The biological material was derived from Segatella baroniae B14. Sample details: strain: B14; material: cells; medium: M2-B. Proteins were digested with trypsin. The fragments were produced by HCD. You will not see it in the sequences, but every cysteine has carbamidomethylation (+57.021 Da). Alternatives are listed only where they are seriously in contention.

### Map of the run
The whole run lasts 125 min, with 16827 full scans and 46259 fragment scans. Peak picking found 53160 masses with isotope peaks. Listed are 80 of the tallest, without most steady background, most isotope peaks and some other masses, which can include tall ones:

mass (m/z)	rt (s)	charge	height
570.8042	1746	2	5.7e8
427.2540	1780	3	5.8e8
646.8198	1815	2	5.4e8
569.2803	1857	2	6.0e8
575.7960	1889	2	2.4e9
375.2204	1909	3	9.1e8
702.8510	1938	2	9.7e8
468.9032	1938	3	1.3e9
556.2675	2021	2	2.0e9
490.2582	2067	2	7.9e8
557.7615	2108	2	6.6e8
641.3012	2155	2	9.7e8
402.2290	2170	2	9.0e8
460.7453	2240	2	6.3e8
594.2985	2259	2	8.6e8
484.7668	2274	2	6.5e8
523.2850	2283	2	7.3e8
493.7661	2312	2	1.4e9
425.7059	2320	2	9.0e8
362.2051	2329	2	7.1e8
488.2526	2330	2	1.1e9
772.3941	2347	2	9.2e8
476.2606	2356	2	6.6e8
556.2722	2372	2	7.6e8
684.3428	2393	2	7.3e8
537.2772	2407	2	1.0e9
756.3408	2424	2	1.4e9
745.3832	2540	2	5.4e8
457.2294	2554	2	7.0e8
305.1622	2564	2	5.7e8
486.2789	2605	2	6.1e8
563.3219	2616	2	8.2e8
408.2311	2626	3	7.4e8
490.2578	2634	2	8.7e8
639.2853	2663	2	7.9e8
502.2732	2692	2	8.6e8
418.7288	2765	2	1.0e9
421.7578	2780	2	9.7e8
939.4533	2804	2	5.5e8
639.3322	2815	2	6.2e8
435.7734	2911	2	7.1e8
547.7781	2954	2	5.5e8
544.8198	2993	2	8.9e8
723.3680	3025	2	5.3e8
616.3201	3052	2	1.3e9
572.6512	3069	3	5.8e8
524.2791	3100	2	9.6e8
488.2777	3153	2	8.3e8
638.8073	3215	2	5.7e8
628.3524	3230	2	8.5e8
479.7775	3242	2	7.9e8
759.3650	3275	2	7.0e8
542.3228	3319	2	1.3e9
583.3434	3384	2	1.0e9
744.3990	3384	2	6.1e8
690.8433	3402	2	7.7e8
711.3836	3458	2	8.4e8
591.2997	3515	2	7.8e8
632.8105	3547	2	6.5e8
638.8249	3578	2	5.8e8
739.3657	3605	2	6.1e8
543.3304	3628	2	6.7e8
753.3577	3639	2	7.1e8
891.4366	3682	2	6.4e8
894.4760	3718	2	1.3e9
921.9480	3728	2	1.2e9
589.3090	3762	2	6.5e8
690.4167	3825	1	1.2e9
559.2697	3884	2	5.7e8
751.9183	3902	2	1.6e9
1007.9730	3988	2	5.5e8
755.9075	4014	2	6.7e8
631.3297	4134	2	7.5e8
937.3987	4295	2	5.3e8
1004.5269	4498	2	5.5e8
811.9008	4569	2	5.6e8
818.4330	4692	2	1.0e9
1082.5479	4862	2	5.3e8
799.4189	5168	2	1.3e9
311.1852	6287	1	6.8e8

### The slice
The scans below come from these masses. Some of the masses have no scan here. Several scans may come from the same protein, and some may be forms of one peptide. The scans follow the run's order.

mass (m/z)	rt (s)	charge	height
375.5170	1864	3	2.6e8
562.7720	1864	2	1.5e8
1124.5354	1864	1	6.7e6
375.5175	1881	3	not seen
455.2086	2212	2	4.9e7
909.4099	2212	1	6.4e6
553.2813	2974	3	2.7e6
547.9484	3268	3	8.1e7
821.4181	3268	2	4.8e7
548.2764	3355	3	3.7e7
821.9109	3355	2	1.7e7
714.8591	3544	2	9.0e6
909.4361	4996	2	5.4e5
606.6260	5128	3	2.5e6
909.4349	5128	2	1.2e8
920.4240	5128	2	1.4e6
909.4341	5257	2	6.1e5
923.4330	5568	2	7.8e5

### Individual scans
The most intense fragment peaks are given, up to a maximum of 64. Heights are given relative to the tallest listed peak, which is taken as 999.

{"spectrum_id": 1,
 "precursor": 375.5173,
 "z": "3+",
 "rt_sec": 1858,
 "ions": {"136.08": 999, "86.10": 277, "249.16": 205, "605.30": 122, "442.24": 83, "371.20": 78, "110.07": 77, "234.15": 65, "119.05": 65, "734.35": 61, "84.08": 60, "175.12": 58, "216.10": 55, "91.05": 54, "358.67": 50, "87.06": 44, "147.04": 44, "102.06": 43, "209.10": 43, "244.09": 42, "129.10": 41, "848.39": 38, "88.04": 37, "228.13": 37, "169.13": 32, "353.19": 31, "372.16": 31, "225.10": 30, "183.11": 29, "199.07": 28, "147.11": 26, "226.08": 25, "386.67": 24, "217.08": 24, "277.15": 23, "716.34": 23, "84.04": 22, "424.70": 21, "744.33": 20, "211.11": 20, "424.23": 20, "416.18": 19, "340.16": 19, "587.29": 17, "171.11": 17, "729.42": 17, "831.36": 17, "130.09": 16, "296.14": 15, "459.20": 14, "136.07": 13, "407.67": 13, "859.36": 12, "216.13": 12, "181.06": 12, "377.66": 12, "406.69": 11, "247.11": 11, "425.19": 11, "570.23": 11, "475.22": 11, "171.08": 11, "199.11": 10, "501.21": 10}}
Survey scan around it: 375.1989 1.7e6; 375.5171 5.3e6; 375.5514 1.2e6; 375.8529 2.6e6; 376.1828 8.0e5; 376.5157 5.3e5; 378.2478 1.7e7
Peak annotations:
ion	m/z
y1 +K	147.11
y2 +S	234.15
y3 +H	371.20
y4 +A	442.24
y5 +Y	605.30
y6 +E	734.35
y7 +N	848.39
y7^2	424.70
b2 +YL	277.15
y1-H2O	129.10
y1-NH3	130.09
y2-H2O	216.13
y3-H2O	353.19
y4-H2O	424.23
y5-H2O	587.29
y6-H2O	716.34
y6-H2O^2	358.67
y7-NH3	831.36
y7-NH3^2	416.18
a2	249.16
internal AH	209.10
internal NE-CO	216.10
internal HS	225.10
internal NE-H2O	226.08
internal LN	228.13
internal NE	244.09
internal AHS	296.14
internal YAHS	459.20
internal EYAH	501.21
imm E-H2O	84.04
imm K-NH3	84.08
imm L/I	86.10
imm N	87.06
imm E	102.06
imm H	110.07
imm Y	136.08
Ranked matches:
#1 YLNEYAHSK, almost certain

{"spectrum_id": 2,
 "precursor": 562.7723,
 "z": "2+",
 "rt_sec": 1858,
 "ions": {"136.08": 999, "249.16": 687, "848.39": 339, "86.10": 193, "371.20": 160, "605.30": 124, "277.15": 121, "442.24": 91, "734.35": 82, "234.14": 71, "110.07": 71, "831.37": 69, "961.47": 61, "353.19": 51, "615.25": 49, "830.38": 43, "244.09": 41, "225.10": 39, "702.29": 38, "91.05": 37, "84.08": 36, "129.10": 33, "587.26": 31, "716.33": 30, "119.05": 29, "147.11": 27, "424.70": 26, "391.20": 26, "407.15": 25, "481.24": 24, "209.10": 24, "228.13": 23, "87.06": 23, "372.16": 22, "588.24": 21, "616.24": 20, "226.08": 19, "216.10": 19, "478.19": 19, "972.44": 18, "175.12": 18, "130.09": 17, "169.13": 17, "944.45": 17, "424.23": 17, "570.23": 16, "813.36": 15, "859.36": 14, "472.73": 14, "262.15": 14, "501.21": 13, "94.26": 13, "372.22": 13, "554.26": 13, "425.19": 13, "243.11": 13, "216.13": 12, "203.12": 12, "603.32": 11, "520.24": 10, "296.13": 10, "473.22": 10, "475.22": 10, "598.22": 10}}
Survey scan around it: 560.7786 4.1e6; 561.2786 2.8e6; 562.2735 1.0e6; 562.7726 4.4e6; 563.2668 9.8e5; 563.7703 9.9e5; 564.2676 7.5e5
Same neutral mass as scan 1, in a different charge state and at about the same time. Recurring here: that scan's y1, y2, y3, y4, y5, y6, y7 and y7^2.
Peak annotations:
ion	m/z
y1 +K	147.11
y2 +S	234.14
y3 +H	371.20
y4 +A	442.24
y5 +Y	605.30
y6 +E	734.35
y7 +N	848.39
y7^2	424.70
y8 +L	961.47
y8^2	481.24
b2 +YL	277.15
b3 +N	391.20
b4 +E	520.24
y1-H2O	129.10
y1-NH3	130.09
y2-H2O	216.13
y3-H2O	353.19
y4-H2O	424.23
y6-H2O	716.33
y7-H2O	830.38
y7-NH3	831.37
y8-NH3	944.45
y8-NH3^2	472.73
a2	249.16
prec-NH3^2	554.26
internal AH	209.10
internal NE-CO	216.10
internal HS	225.10
internal NE-H2O	226.08
internal LN	228.13
internal NE	244.09
internal AHS	296.13
internal NEYA	478.19
internal EYAH	501.21
imm K-NH3	84.08
imm L/I	86.10
imm N	87.06
imm H	110.07
imm Y	136.08
Ranked matches:
#1 YLNEYAHSK, almost certain

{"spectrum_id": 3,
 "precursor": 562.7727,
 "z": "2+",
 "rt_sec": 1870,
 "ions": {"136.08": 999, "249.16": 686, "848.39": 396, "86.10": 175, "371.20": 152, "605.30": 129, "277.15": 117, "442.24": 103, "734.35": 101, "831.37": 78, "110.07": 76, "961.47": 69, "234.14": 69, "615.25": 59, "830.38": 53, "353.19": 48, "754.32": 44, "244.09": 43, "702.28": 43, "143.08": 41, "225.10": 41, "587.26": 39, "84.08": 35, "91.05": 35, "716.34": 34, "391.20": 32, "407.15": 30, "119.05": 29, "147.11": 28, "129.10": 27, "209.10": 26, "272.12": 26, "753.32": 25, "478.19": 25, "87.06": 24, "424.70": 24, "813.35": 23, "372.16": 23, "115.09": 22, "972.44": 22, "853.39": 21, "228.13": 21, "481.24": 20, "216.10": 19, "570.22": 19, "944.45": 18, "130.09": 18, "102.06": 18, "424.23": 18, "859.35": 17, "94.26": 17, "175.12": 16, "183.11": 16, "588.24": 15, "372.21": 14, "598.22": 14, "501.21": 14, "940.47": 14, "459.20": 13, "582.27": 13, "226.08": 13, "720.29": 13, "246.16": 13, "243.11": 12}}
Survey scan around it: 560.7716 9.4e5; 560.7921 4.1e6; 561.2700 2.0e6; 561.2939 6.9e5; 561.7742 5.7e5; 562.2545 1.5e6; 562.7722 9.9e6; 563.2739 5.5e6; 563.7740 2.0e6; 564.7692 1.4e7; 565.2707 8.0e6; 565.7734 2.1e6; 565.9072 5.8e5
Same neutral mass as scan 1, at another charge and at about the same time. Shared peaks include that scan's y1, y2, y3, y4, y5, y6, y7 and y7^2.
Peak annotations:
ion	m/z
y1 +K	147.11
y2 +S	234.14
y3 +H	371.20
y4 +A	442.24
y5 +Y	605.30
y6 +E	734.35
y7 +N	848.39
y7^2	424.70
y8 +L	961.47
y8^2	481.24
b2 +YL	277.15
b3 +N	391.20
y1-H2O	129.10
y1-NH3	130.09
y3-H2O	353.19
y4-H2O	424.23
y6-H2O	716.34
y7-H2O	830.38
y7-NH3	831.37
y8-NH3	944.45
a2	249.16
internal AH	209.10
internal NE-CO	216.10
internal HS	225.10
internal NE-H2O	226.08
internal LN	228.13
internal NE	244.09
internal YAHS	459.20
internal NEYA	478.19
internal EYAH	501.21
imm K-NH3	84.08
imm L/I	86.10
imm N	87.06
imm E	102.06
imm H	110.07
imm Y	136.08
Ranked matches:
#1 YLNEYAHSK, almost certain

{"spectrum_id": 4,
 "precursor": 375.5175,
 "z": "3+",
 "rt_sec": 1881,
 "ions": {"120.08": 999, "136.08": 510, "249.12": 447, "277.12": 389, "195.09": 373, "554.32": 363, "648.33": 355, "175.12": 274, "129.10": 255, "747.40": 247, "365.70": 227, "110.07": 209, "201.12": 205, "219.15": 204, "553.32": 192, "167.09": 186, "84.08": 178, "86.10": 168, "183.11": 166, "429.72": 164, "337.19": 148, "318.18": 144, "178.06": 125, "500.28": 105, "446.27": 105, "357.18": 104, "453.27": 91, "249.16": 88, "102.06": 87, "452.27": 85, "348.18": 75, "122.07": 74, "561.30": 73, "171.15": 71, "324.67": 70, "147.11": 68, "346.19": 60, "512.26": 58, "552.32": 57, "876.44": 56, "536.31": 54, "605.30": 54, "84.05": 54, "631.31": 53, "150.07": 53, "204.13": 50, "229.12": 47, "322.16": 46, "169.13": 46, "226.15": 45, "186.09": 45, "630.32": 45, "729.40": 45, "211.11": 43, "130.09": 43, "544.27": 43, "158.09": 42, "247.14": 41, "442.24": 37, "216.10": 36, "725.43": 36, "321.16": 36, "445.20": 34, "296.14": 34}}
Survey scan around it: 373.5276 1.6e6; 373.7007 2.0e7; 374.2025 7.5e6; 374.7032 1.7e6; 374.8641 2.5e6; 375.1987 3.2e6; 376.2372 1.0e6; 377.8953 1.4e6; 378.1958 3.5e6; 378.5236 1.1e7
The same neutral mass as scan 3, at another charge and at about the same time. Shared peaks include scan 3's y1, y4 and y5.
Peak annotations:
ion	m/z
y1 +K	147.11
y4 +AHS	442.24
y5 +Y	605.30
y1-H2O	129.10
y1-NH3	130.09
a2	249.16
imm E-H2O	84.05
imm K-NH3	84.08
imm L/I	86.10
imm E	102.06
imm H	110.07
imm Y	136.08
Ranked matches:
#1 YLNEYAHSK, highly likely

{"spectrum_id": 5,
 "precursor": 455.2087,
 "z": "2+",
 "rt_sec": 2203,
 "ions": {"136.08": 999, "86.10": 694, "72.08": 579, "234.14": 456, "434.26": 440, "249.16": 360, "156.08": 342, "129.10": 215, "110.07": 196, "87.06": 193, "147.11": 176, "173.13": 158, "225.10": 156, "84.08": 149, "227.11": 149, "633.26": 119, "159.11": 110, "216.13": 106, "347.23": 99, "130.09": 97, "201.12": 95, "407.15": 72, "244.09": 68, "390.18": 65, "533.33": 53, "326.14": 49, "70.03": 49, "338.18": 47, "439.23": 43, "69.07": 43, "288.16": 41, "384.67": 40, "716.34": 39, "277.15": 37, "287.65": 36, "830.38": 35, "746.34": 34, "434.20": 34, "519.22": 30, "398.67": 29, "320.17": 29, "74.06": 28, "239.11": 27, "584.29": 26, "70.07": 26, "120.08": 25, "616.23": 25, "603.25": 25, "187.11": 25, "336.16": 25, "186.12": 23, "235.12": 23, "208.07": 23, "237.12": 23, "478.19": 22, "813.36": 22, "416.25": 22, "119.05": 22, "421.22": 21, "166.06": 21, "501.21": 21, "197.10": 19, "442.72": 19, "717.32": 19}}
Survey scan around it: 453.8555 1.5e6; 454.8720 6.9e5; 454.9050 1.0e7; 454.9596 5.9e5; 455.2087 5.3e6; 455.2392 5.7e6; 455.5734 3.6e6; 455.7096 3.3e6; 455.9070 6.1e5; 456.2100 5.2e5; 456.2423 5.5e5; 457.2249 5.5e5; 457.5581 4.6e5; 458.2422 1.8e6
Against scan 2, the neutral mass is about 215.13 Da lighter. The peaks in common include that scan's b2. Moved by the same mass: that scan's y3 to 156.08 (y1 here), y4 to 227.11 (y2 here), y5 to 390.18 (y3 here), y6 to 519.22 (y4 here), y7 to 633.26 (y5 here).
Peak annotations:
ion	m/z
y1 +H	156.08
y2 +A	227.11
y3 +Y	390.18
y4 +E	519.22
y5 +N	633.26
y6 +L	746.34
b2 +YL	277.15
y4-H2O	501.21
y5-NH3	616.23
a2	249.16
internal NE	244.09
internal NEY	407.15
internal NEYA	478.19
imm L/I	86.10
imm N	87.06
imm H	110.07
imm Y	136.08
Ranked matches:
#1 YLNEYAH, highly likely

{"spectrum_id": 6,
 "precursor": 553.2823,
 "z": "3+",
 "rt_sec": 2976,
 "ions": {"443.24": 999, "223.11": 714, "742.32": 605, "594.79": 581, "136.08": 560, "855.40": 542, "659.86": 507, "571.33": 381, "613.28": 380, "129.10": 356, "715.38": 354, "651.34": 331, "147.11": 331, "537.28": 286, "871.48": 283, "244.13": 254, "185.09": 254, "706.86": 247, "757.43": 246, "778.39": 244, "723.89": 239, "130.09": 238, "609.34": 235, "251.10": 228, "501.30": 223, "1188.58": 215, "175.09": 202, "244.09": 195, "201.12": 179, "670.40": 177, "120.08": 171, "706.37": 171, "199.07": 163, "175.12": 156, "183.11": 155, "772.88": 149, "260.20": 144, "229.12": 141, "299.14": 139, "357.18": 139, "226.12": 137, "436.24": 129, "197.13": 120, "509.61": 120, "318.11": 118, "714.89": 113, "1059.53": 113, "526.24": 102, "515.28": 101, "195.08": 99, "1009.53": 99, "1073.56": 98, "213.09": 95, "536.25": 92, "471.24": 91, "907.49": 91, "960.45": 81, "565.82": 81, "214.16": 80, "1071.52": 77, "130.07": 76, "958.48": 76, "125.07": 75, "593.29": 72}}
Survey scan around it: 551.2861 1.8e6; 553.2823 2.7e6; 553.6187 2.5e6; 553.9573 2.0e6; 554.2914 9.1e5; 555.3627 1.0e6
Peak annotations:
ion	m/z
y1 +R	175.12
y4 +PNG	443.24
y5 +K	571.33
y6 +V	670.40
y7 +S	757.43
y8 +N	871.48
y8^2	436.24
y9 +W[+15.9949]	1073.56
y9^2	537.28
y10 +D	1188.58
y10^2	594.79
y11^2 +I	651.34
y13^2 +DQ	772.88
b2 +LD	229.12
b3 +Q	357.18
y12-NH3^2	706.86
a2	201.12
Ranked matches:
#1 LDQIDW[+15.9949]NSVKPNGR, highly likely

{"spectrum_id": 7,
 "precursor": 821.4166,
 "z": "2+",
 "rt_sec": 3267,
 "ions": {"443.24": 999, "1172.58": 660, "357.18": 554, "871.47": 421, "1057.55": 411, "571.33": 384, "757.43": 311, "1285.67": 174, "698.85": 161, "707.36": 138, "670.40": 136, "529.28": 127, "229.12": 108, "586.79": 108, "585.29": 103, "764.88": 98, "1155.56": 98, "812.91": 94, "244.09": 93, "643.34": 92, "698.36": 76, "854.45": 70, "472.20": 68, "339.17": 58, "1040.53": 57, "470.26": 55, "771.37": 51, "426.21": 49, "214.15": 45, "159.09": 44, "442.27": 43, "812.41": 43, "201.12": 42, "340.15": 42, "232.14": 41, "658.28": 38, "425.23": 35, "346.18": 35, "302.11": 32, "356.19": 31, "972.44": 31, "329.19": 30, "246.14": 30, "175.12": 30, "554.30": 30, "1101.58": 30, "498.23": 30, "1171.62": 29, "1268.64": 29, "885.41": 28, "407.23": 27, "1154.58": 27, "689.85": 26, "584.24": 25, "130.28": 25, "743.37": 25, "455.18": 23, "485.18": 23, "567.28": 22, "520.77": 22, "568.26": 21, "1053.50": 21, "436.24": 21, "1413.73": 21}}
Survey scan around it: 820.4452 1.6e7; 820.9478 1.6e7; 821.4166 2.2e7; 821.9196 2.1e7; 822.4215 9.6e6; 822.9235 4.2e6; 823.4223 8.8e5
Against scan 6, this peptide measures about 16.01 Da lighter. Recurring here: that scan's b3, y1, y4, y5, y6, y7, y8 and y8^2. Shifted by that mass, divided by the ion's charge: that scan's y9 to 1057.55, y9^2 to 529.28, y10 to 1172.58, y10^2 to 586.79, y11^2 to 643.34.
Peak annotations:
ion	m/z
y1 +R	175.12
y2 +G	232.14
y3 +N	346.18
y4 +P	443.24
y5 +K	571.33
y6 +V	670.40
y7 +S	757.43
y8 +N	871.47
y8^2	436.24
y9 +W	1057.55
y9^2	529.28
y10 +D	1172.58
y10^2	586.79
y11 +I	1285.67
y11^2	643.34
y12 +Q	1413.73
y12^2	707.36
y13^2 +D	764.88
b2 +LD	229.12
b3 +Q	357.18
b4 +I	470.26
b5 +D	585.29
b6 +W	771.37
b7 +N	885.41
b8 +S	972.44
y4-NH3	426.21
y5-NH3	554.30
y8-NH3	854.45
y9-NH3	1040.53
y9-NH3^2	520.77
y10-H2O	1154.58
y10-NH3	1155.56
y11-NH3	1268.64
y12-H2O^2	698.36
y12-NH3^2	698.85
b3-H2O	339.17
b3-NH3	340.15
b5-H2O	567.28
b5-NH3	568.26
b9-H2O	1053.50
a2	201.12
a4	442.27
a6	743.37
prec-H2O^2	812.41
prec-NH3^2	812.91
internal DQ	244.09
internal DW	302.11
internal DQID	472.20
imm W	159.09
Ranked matches:
#1 LDQIDWNSVKPNGR, almost certain

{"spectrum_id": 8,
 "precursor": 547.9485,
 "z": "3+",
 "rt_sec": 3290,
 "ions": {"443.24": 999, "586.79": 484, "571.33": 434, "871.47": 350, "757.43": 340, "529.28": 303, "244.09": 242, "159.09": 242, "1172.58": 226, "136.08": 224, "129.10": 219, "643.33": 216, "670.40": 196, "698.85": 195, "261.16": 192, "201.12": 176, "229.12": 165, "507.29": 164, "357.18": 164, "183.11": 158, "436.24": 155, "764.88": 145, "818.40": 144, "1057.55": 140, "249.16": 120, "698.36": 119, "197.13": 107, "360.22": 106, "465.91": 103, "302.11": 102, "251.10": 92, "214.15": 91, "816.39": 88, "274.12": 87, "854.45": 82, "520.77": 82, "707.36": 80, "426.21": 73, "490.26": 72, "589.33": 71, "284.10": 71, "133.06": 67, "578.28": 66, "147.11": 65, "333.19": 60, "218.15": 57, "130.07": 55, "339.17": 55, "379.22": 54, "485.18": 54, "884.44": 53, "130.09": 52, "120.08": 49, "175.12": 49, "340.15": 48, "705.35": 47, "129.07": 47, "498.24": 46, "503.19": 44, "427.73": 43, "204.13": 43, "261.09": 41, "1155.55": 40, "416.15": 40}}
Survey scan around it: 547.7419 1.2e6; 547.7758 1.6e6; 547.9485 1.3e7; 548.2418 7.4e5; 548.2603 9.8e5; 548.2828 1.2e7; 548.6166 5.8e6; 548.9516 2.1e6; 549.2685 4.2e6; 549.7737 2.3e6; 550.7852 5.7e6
Same neutral mass as scan 7, in a different charge state and at about the same time. The peaks in common include that scan's y8^2, y9, y9^2, y10, y10^2, y11^2, y12^2 and y13^2.
Peak annotations:
ion	m/z
y1 +R	175.12
y4 +PNG	443.24
y5 +K	571.33
y6 +V	670.40
y7 +S	757.43
y7^2	379.22
y8 +N	871.47
y8^2	436.24
y9 +W	1057.55
y9^2	529.28
y10 +D	1172.58
y10^2	586.79
y11^2 +I	643.33
y12^2 +Q	707.36
y13^2 +D	764.88
b2 +LD	229.12
b3 +Q	357.18
y4-NH3	426.21
y8-NH3	854.45
y8-NH3^2	427.73
y9-NH3^2	520.77
y10-NH3	1155.55
y10-NH3^2	578.28
y12-H2O^2	698.36
y12-NH3^2	698.85
b3-H2O	339.17
b3-NH3	340.15
a2	201.12
internal DQ	244.09
internal DW-CO	274.12
internal DW	302.11
internal DWN	416.15
internal DWNS	503.19
imm W	159.09
Ranked matches:
#1 LDQIDWNSVKPNGR, almost certain

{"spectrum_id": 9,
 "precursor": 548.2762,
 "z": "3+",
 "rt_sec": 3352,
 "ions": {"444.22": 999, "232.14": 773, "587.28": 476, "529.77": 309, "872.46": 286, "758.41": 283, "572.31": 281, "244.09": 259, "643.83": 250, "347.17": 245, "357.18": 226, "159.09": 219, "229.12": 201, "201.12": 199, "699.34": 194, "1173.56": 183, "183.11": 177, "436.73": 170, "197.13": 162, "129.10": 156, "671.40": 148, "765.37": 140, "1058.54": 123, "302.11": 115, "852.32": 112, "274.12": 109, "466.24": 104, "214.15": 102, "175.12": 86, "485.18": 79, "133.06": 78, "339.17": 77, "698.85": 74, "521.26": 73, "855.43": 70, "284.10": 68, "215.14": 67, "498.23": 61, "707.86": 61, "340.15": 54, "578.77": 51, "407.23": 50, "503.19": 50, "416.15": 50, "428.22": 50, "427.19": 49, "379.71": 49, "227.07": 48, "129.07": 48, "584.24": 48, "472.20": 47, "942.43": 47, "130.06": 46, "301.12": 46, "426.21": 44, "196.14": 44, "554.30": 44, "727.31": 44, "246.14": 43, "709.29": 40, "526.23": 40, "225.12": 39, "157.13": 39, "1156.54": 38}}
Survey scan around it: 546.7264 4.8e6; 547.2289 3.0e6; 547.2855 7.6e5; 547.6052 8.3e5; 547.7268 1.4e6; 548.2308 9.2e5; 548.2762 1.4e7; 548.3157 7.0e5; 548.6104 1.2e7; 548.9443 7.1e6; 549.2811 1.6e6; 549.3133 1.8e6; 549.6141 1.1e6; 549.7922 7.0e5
Compared with scan 8, the neutral mass is about 0.98 Da heavier. Shared peaks include that scan's b2, b3 and y1. Shifted by that mass, divided by the ion's charge: that scan's y4 to 444.22, y5 to 572.31, y7 to 758.41, y7^2 to 379.71, y8 to 872.46.
Peak annotations:
ion	m/z
y1 +R	175.12
y2 +G	232.14
y3 +N[+0.9840]	347.17
y4 +P	444.22
y5 +K	572.31
y7 +SV	758.41
y7^2	379.71
y8 +N	872.46
y8^2	436.73
y9 +W	1058.54
y9^2	529.77
y10 +D	1173.56
y10^2	587.28
y11^2 +I	643.83
y12^2 +Q	707.86
y13^2 +D	765.37
b2 +LD	229.12
b3 +Q	357.18
y4-H2O	426.21
y4-NH3	427.19
y8-NH3	855.43
y8-NH3^2	428.22
y9-NH3^2	521.26
y10-NH3	1156.54
y10-NH3^2	578.77
y12-H2O^2	698.85
y12-NH3^2	699.34
b3-H2O	339.17
b3-NH3	340.15
a2	201.12
internal DQ	244.09
internal DW-CO	274.12
internal DW	302.11
internal DWN	416.15
internal DQID	472.20
internal DWNS	503.19
imm W	159.09
Ranked matches:
#1 LDQIDWNSVKPN[+0.9840]GR, almost certain

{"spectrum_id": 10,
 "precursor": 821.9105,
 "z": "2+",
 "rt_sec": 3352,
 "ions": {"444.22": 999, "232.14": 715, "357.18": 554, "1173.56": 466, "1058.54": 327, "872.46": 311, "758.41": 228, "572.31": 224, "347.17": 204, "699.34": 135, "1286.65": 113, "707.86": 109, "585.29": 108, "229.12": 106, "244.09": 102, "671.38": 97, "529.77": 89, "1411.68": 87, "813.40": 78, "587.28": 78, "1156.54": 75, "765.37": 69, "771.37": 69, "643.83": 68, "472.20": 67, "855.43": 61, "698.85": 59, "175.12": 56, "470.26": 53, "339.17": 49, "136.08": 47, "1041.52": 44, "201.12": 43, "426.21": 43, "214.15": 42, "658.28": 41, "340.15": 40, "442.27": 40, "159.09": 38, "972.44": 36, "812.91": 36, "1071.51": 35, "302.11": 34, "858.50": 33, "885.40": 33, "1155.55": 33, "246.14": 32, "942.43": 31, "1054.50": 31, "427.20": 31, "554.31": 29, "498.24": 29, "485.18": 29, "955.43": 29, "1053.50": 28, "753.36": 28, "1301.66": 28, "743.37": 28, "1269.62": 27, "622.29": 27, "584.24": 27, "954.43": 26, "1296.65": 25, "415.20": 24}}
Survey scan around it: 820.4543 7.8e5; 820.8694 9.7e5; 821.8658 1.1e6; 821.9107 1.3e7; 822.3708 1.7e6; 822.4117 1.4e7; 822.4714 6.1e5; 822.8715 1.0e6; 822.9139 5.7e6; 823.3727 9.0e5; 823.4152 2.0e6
Same neutral mass as scan 9, in a different charge state and at about the same time. The peaks in common include that scan's y8, y9, y9^2, y10, y10^2, y11^2, y12^2 and y13^2.
Peak annotations:
ion	m/z
y1 +R	175.12
y2 +G	232.14
y3 +N[+0.9840]	347.17
y4 +P	444.22
y5 +K	572.31
y6 +V	671.38
y7 +S	758.41
y8 +N	872.46
y9 +W	1058.54
y9^2	529.77
y10 +D	1173.56
y10^2	587.28
y11 +I	1286.65
y11^2	643.83
y12^2 +Q	707.86
y13^2 +D	765.37
b2 +LD	229.12
b3 +Q	357.18
b4 +I	470.26
b5 +D	585.29
b6 +W	771.37
b7 +N	885.40
b8 +S	972.44
b9 +V	1071.51
b11 +KP	1296.65
b12 +N[+0.9840]	1411.68
y4-H2O	426.21
y4-NH3	427.20
y8-NH3	855.43
y9-NH3	1041.52
y10-H2O	1155.55
y10-NH3	1156.54
y11-NH3	1269.62
y12-H2O^2	698.85
y12-NH3^2	699.34
b3-H2O	339.17
b3-NH3	340.15
b6-H2O	753.36
b8-H2O	954.43
b9-H2O	1053.50
a2	201.12
a4	442.27
a6	743.37
prec-H2O^2	812.91
prec-NH3^2	813.40
internal DQ	244.09
internal DW	302.11
internal IDW	415.20
internal DQID	472.20
imm W	159.09
b8-H2O iso1	955.43
b9-H2O iso1	1054.50
Ranked matches:
#1 LDQIDWNSVKPN[+0.9840]GR, almost certain

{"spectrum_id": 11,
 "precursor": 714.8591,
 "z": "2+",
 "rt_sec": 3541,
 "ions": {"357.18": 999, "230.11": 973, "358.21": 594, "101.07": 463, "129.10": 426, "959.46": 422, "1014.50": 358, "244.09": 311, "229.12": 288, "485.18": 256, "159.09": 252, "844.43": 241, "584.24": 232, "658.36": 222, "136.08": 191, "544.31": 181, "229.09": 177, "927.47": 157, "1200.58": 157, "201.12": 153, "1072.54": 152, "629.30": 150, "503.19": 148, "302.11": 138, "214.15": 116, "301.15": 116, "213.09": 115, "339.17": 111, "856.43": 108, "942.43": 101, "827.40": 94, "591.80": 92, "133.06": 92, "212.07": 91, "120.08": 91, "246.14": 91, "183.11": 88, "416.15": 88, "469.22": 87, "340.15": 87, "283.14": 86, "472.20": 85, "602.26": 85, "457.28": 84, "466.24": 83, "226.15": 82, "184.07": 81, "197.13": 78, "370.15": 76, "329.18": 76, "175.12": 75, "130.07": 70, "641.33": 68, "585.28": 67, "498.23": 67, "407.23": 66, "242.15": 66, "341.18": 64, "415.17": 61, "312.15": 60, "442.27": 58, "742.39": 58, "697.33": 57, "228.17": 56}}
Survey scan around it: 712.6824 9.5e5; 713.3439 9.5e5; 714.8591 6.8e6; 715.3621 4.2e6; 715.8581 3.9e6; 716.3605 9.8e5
Against scan 7, the neutral mass is about 213.12 Da lighter. The peaks in common include that scan's b2, b3 and b5. Shifted by that mass: that scan's y4 to 230.11 (y2 here), y5 to 358.21 (y3 here), y6 to 457.28 (y4 here), y7 to 544.31 (y5 here), y8 to 658.36 (y6 here).
Peak annotations:
ion	m/z
y1 +N	133.06
y2 +P	230.11
y3 +K	358.21
y4 +V	457.28
y5 +S	544.31
y6 +N	658.36
y7 +W	844.43
y8 +D	959.46
y9 +I	1072.54
b2 +LD	229.12
b3 +Q	357.18
b5 +ID	585.28
y2-NH3	213.09
y3-NH3	341.18
y6-NH3	641.33
y7-NH3	827.40
y8-NH3	942.43
b3-H2O	339.17
b3-NH3	340.15
b10-NH3^2	591.80
a2	201.12
a3	329.18
internal QI-CO	214.15
internal KP	226.15
internal VK	228.17
internal QI	242.15
internal DQ	244.09
internal NSV-H2O	283.14
internal NSV	301.15
internal DW	302.11
internal DWN	416.15
internal DQID	472.20
internal DWNS	503.19
imm Q	101.07
imm W	159.09
Ranked matches:
#1 LDQIDWNSVKPN, almost certain

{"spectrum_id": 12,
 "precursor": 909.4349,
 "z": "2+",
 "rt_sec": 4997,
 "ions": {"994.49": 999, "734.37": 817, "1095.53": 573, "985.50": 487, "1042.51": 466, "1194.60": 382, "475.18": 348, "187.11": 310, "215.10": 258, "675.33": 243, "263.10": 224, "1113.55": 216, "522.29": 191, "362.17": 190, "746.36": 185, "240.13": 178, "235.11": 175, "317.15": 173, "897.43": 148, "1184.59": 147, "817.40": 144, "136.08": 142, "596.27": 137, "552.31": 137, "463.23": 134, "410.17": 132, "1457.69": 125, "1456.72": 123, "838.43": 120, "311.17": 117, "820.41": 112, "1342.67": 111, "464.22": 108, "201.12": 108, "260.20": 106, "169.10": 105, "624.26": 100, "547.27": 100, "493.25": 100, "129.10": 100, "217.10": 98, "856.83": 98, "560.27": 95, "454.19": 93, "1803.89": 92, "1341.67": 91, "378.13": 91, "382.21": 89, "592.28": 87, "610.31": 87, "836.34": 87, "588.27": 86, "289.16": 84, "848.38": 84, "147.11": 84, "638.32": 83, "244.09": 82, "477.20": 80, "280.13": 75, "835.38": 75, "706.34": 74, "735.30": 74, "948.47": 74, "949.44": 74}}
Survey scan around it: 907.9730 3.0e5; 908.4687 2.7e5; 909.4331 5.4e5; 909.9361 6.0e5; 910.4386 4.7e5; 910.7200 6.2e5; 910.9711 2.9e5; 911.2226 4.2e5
Peak annotations:
ion	m/z
y1 +K	147.11
y2 +I	260.20
y4 +FD	522.29
y6 +PD	734.37
y7 +Y	897.43
y8 +P	994.49
y9 +T	1095.53
y10 +V	1194.60
y11 +F	1341.67
b2 +DV	215.10
b3 +F	362.17
b4 +D	477.20
b5 +F	624.26
y1-H2O	129.10
a2	187.11
a5	596.27
internal VT	201.12
internal FD-CO	235.11
internal FD	263.10
internal DFD	378.13
internal FDF	410.17
internal PDFD	475.18
internal PDFDI	588.27
internal PYPDFD	735.30
imm Y	136.08
y11 iso1	1342.67
Ranked matches:
#1 DVFDFVTPYPDFDIK, almost certain

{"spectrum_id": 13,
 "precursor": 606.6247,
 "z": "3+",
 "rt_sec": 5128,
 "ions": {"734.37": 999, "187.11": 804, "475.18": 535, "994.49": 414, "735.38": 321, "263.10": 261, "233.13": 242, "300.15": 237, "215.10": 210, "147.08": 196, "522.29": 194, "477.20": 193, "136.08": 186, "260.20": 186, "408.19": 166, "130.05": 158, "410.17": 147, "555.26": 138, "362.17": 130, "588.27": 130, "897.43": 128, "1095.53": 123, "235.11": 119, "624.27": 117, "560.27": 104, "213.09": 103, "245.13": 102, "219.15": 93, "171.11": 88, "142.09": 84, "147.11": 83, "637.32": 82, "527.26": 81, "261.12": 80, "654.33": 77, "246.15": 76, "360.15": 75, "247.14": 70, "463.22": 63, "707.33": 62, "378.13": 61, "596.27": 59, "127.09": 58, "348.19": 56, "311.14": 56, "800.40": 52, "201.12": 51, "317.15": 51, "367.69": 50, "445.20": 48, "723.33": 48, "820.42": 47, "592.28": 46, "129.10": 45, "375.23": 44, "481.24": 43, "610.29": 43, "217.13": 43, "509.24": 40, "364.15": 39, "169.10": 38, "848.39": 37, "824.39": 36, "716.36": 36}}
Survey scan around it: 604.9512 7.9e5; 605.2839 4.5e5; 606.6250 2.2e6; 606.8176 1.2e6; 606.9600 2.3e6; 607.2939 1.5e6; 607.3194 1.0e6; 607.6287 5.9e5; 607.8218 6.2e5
The same neutral mass as scan 12, in a different charge state, but 2 min later. Recurring here: that scan's b5, y1, y2, y4, y6, y7, y8 and y9.
Peak annotations:
ion	m/z
y1 +K	147.11
y2 +I	260.20
y3 +D	375.23
y4 +F	522.29
y5 +D	637.32
y6 +P	734.37
y6^2	367.69
y7 +Y	897.43
y8 +P	994.49
y9 +T	1095.53
b2 +DV	215.10
b3 +F	362.17
b4 +D	477.20
b5 +F	624.27
b6 +V	723.33
b7 +T	824.39
y1-H2O	129.10
y6-H2O	716.36
a2	187.11
a5	596.27
internal VT	201.12
internal PD	213.09
internal VF-CO	219.15
internal PY-CO	233.13
internal FD-CO	235.11
internal VF	247.14
internal PY	261.12
internal FD	263.10
internal FVT	348.19
internal PDF	360.15
internal DFD	378.13
internal FDF	410.17
internal DFVT	463.22
internal PDFD	475.18
internal VFDF	509.24
internal PDFDI	588.27
imm Y	136.08
Ranked matches:
#1 DVFDFVTPYPDFDIK, almost certain

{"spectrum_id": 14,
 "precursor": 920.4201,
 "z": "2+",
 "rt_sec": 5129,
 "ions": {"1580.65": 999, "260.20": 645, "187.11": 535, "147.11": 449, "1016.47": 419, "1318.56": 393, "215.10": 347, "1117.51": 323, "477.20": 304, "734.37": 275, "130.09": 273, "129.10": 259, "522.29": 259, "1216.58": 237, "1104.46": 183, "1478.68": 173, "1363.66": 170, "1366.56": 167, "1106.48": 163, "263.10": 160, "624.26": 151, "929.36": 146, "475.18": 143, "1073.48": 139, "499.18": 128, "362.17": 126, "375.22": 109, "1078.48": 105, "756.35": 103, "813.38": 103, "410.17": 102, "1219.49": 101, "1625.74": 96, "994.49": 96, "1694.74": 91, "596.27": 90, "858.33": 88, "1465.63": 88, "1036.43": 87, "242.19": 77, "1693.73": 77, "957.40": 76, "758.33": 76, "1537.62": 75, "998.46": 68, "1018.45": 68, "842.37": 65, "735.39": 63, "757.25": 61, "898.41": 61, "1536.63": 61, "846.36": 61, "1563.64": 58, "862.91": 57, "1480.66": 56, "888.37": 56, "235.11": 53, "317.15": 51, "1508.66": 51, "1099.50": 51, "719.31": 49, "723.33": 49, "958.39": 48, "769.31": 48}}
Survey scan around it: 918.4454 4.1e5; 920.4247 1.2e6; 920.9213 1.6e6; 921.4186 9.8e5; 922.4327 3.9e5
Peak annotations: none made
Ranked matches: no reliable match

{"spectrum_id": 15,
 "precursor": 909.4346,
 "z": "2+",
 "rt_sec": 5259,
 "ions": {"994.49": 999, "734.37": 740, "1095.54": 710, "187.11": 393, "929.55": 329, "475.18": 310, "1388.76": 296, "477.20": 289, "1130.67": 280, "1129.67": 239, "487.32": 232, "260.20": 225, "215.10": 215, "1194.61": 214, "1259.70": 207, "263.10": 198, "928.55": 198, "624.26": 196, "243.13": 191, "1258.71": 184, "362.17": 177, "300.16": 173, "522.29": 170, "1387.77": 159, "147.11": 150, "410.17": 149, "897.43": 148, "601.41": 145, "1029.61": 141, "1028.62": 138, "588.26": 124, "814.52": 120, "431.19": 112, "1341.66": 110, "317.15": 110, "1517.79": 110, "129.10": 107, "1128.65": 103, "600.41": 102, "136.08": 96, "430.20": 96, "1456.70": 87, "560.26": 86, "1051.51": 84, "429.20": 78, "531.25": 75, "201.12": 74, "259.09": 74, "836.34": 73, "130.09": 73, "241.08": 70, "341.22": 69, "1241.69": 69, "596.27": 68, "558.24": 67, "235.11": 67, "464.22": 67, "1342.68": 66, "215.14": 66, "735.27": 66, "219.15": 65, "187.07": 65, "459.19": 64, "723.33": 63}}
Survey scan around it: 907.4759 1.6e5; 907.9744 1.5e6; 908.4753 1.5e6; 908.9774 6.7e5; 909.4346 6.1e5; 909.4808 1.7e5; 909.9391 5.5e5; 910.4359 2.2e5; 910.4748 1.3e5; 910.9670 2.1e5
Same precursor as scan 12, but 4 min later. Recurring here: scan 12's y2, y4, y6, y7, y8, y9, y10 and y11.
Peak annotations:
ion	m/z
y1 +K	147.11
y2 +I	260.20
y4 +FD	522.29
y6 +PD	734.37
y7 +Y	897.43
y8 +P	994.49
y9 +T	1095.54
y10 +V	1194.61
y11 +F	1341.66
y12 +D	1456.70
b2 +DV	215.10
b3 +F	362.17
b4 +D	477.20
b5 +F	624.26
b6 +V	723.33
y1-H2O	129.10
y1-NH3	130.09
b4-H2O	459.19
a2	187.11
a5	596.27
internal VT	201.12
internal FD-CO	235.11
internal FD	263.10
internal FDF	410.17
internal PDFD	475.18
internal PDFDI	588.26
imm Y	136.08
Ranked matches:
#1 DVFDFVTPYPDFDIK, almost certain
Likely interfering peptide: ADLEEETVDNVINILK, 2+, precursor 907.97. Ions: b2 187.07, b3 300.16, y4 487.32, b5 558.24, y5 600.41, y8 928.55

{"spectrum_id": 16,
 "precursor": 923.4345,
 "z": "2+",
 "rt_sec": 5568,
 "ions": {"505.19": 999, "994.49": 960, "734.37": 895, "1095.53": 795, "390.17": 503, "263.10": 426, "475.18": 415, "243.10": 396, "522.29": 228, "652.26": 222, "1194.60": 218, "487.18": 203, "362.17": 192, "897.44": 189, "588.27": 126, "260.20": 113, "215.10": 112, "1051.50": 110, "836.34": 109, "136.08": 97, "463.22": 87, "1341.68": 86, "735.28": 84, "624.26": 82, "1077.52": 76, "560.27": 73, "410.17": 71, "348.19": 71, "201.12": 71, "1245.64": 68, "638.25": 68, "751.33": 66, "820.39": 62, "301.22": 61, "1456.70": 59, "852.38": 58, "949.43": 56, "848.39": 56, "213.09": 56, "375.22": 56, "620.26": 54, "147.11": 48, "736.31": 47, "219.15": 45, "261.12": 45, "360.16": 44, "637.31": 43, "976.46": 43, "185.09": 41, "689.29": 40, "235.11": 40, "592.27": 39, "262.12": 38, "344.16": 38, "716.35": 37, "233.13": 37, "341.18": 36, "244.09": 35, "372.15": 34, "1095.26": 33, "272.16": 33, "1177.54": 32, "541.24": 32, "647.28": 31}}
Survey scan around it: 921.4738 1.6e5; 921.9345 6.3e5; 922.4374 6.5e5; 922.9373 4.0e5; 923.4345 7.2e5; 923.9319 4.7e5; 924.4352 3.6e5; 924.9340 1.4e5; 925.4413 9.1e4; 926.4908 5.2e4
Relative to scan 12, this peptide measures about 28.00 Da heavier. The peaks in common include that scan's y2, y4, y6, y7, y8, y9, y10 and y11. Moved by the same mass: that scan's b2 to 243.10, b3 to 390.17, b4 to 505.19, b5 to 652.26.
Peak annotations:
ion	m/z
y1 +K	147.11
y2 +I	260.20
y3 +D	375.22
y4 +F	522.29
y6 +PD	734.37
y7 +Y	897.44
y8 +P	994.49
y9 +T	1095.53
y10 +V	1194.60
y11 +F	1341.68
y12 +D	1456.70
b2 +[+27.9949]-DV	243.10
b3 +F	390.17
b4 +D	505.19
b5 +F	652.26
b6 +V	751.33
b7 +T	852.38
b8 +P	949.43
y9-H2O	1077.52
b3-H2O	372.15
b4-H2O	487.18
a2	215.10
a3	362.17
a5	624.26
internal PD-CO	185.09
internal VT	201.12
internal PD	213.09
internal PY-CO	233.13
internal FD-CO	235.11
internal PY	261.12
internal FD	263.10
internal FVT	348.19
internal PDF	360.16
internal FDF	410.17
internal PDFD	475.18
internal PDFDI	588.27
imm Y	136.08
Ranked matches:
#1 [+27.9949]-DVFDFVTPYPDFDIK, highly likely

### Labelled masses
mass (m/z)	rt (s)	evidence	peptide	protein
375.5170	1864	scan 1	YLNEYAHSK	susB
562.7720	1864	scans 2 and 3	YLNEYAHSK	susB
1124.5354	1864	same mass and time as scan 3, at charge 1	YLNEYAHSK	susB
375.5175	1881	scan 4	YLNEYAHSK	susB
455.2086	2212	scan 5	YLNEYAH	susB
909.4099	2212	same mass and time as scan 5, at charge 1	YLNEYAH	susB
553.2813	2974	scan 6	LDQIDW[+15.9949]NSVKPNGR	susB
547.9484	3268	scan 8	LDQIDWNSVKPNGR	susB
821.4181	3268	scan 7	LDQIDWNSVKPNGR	susB
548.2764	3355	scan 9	LDQIDWNSVKPN[+0.9840]GR	susB
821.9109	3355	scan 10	LDQIDWNSVKPN[+0.9840]GR	susB
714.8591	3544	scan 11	LDQIDWNSVKPN	susB
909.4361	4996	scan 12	DVFDFVTPYPDFDIK	susB
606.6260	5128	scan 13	DVFDFVTPYPDFDIK	susB
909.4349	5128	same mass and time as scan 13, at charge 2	DVFDFVTPYPDFDIK	susB
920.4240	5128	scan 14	no label	-
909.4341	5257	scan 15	DVFDFVTPYPDFDIK	susB
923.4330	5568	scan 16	[+27.9949]-DVFDFVTPYPDFDIK	susB

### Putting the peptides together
- Scans 1, 2, 3, 4, 5, 6, 7, 8, 9, 10, 11, 12, 13, 15 and 16: 5 peptides of Alpha-glucosidase (susB, D8DXY7, Segatella baroniae). These scans cover residues 337-350 and 392-415 of its 710 residues.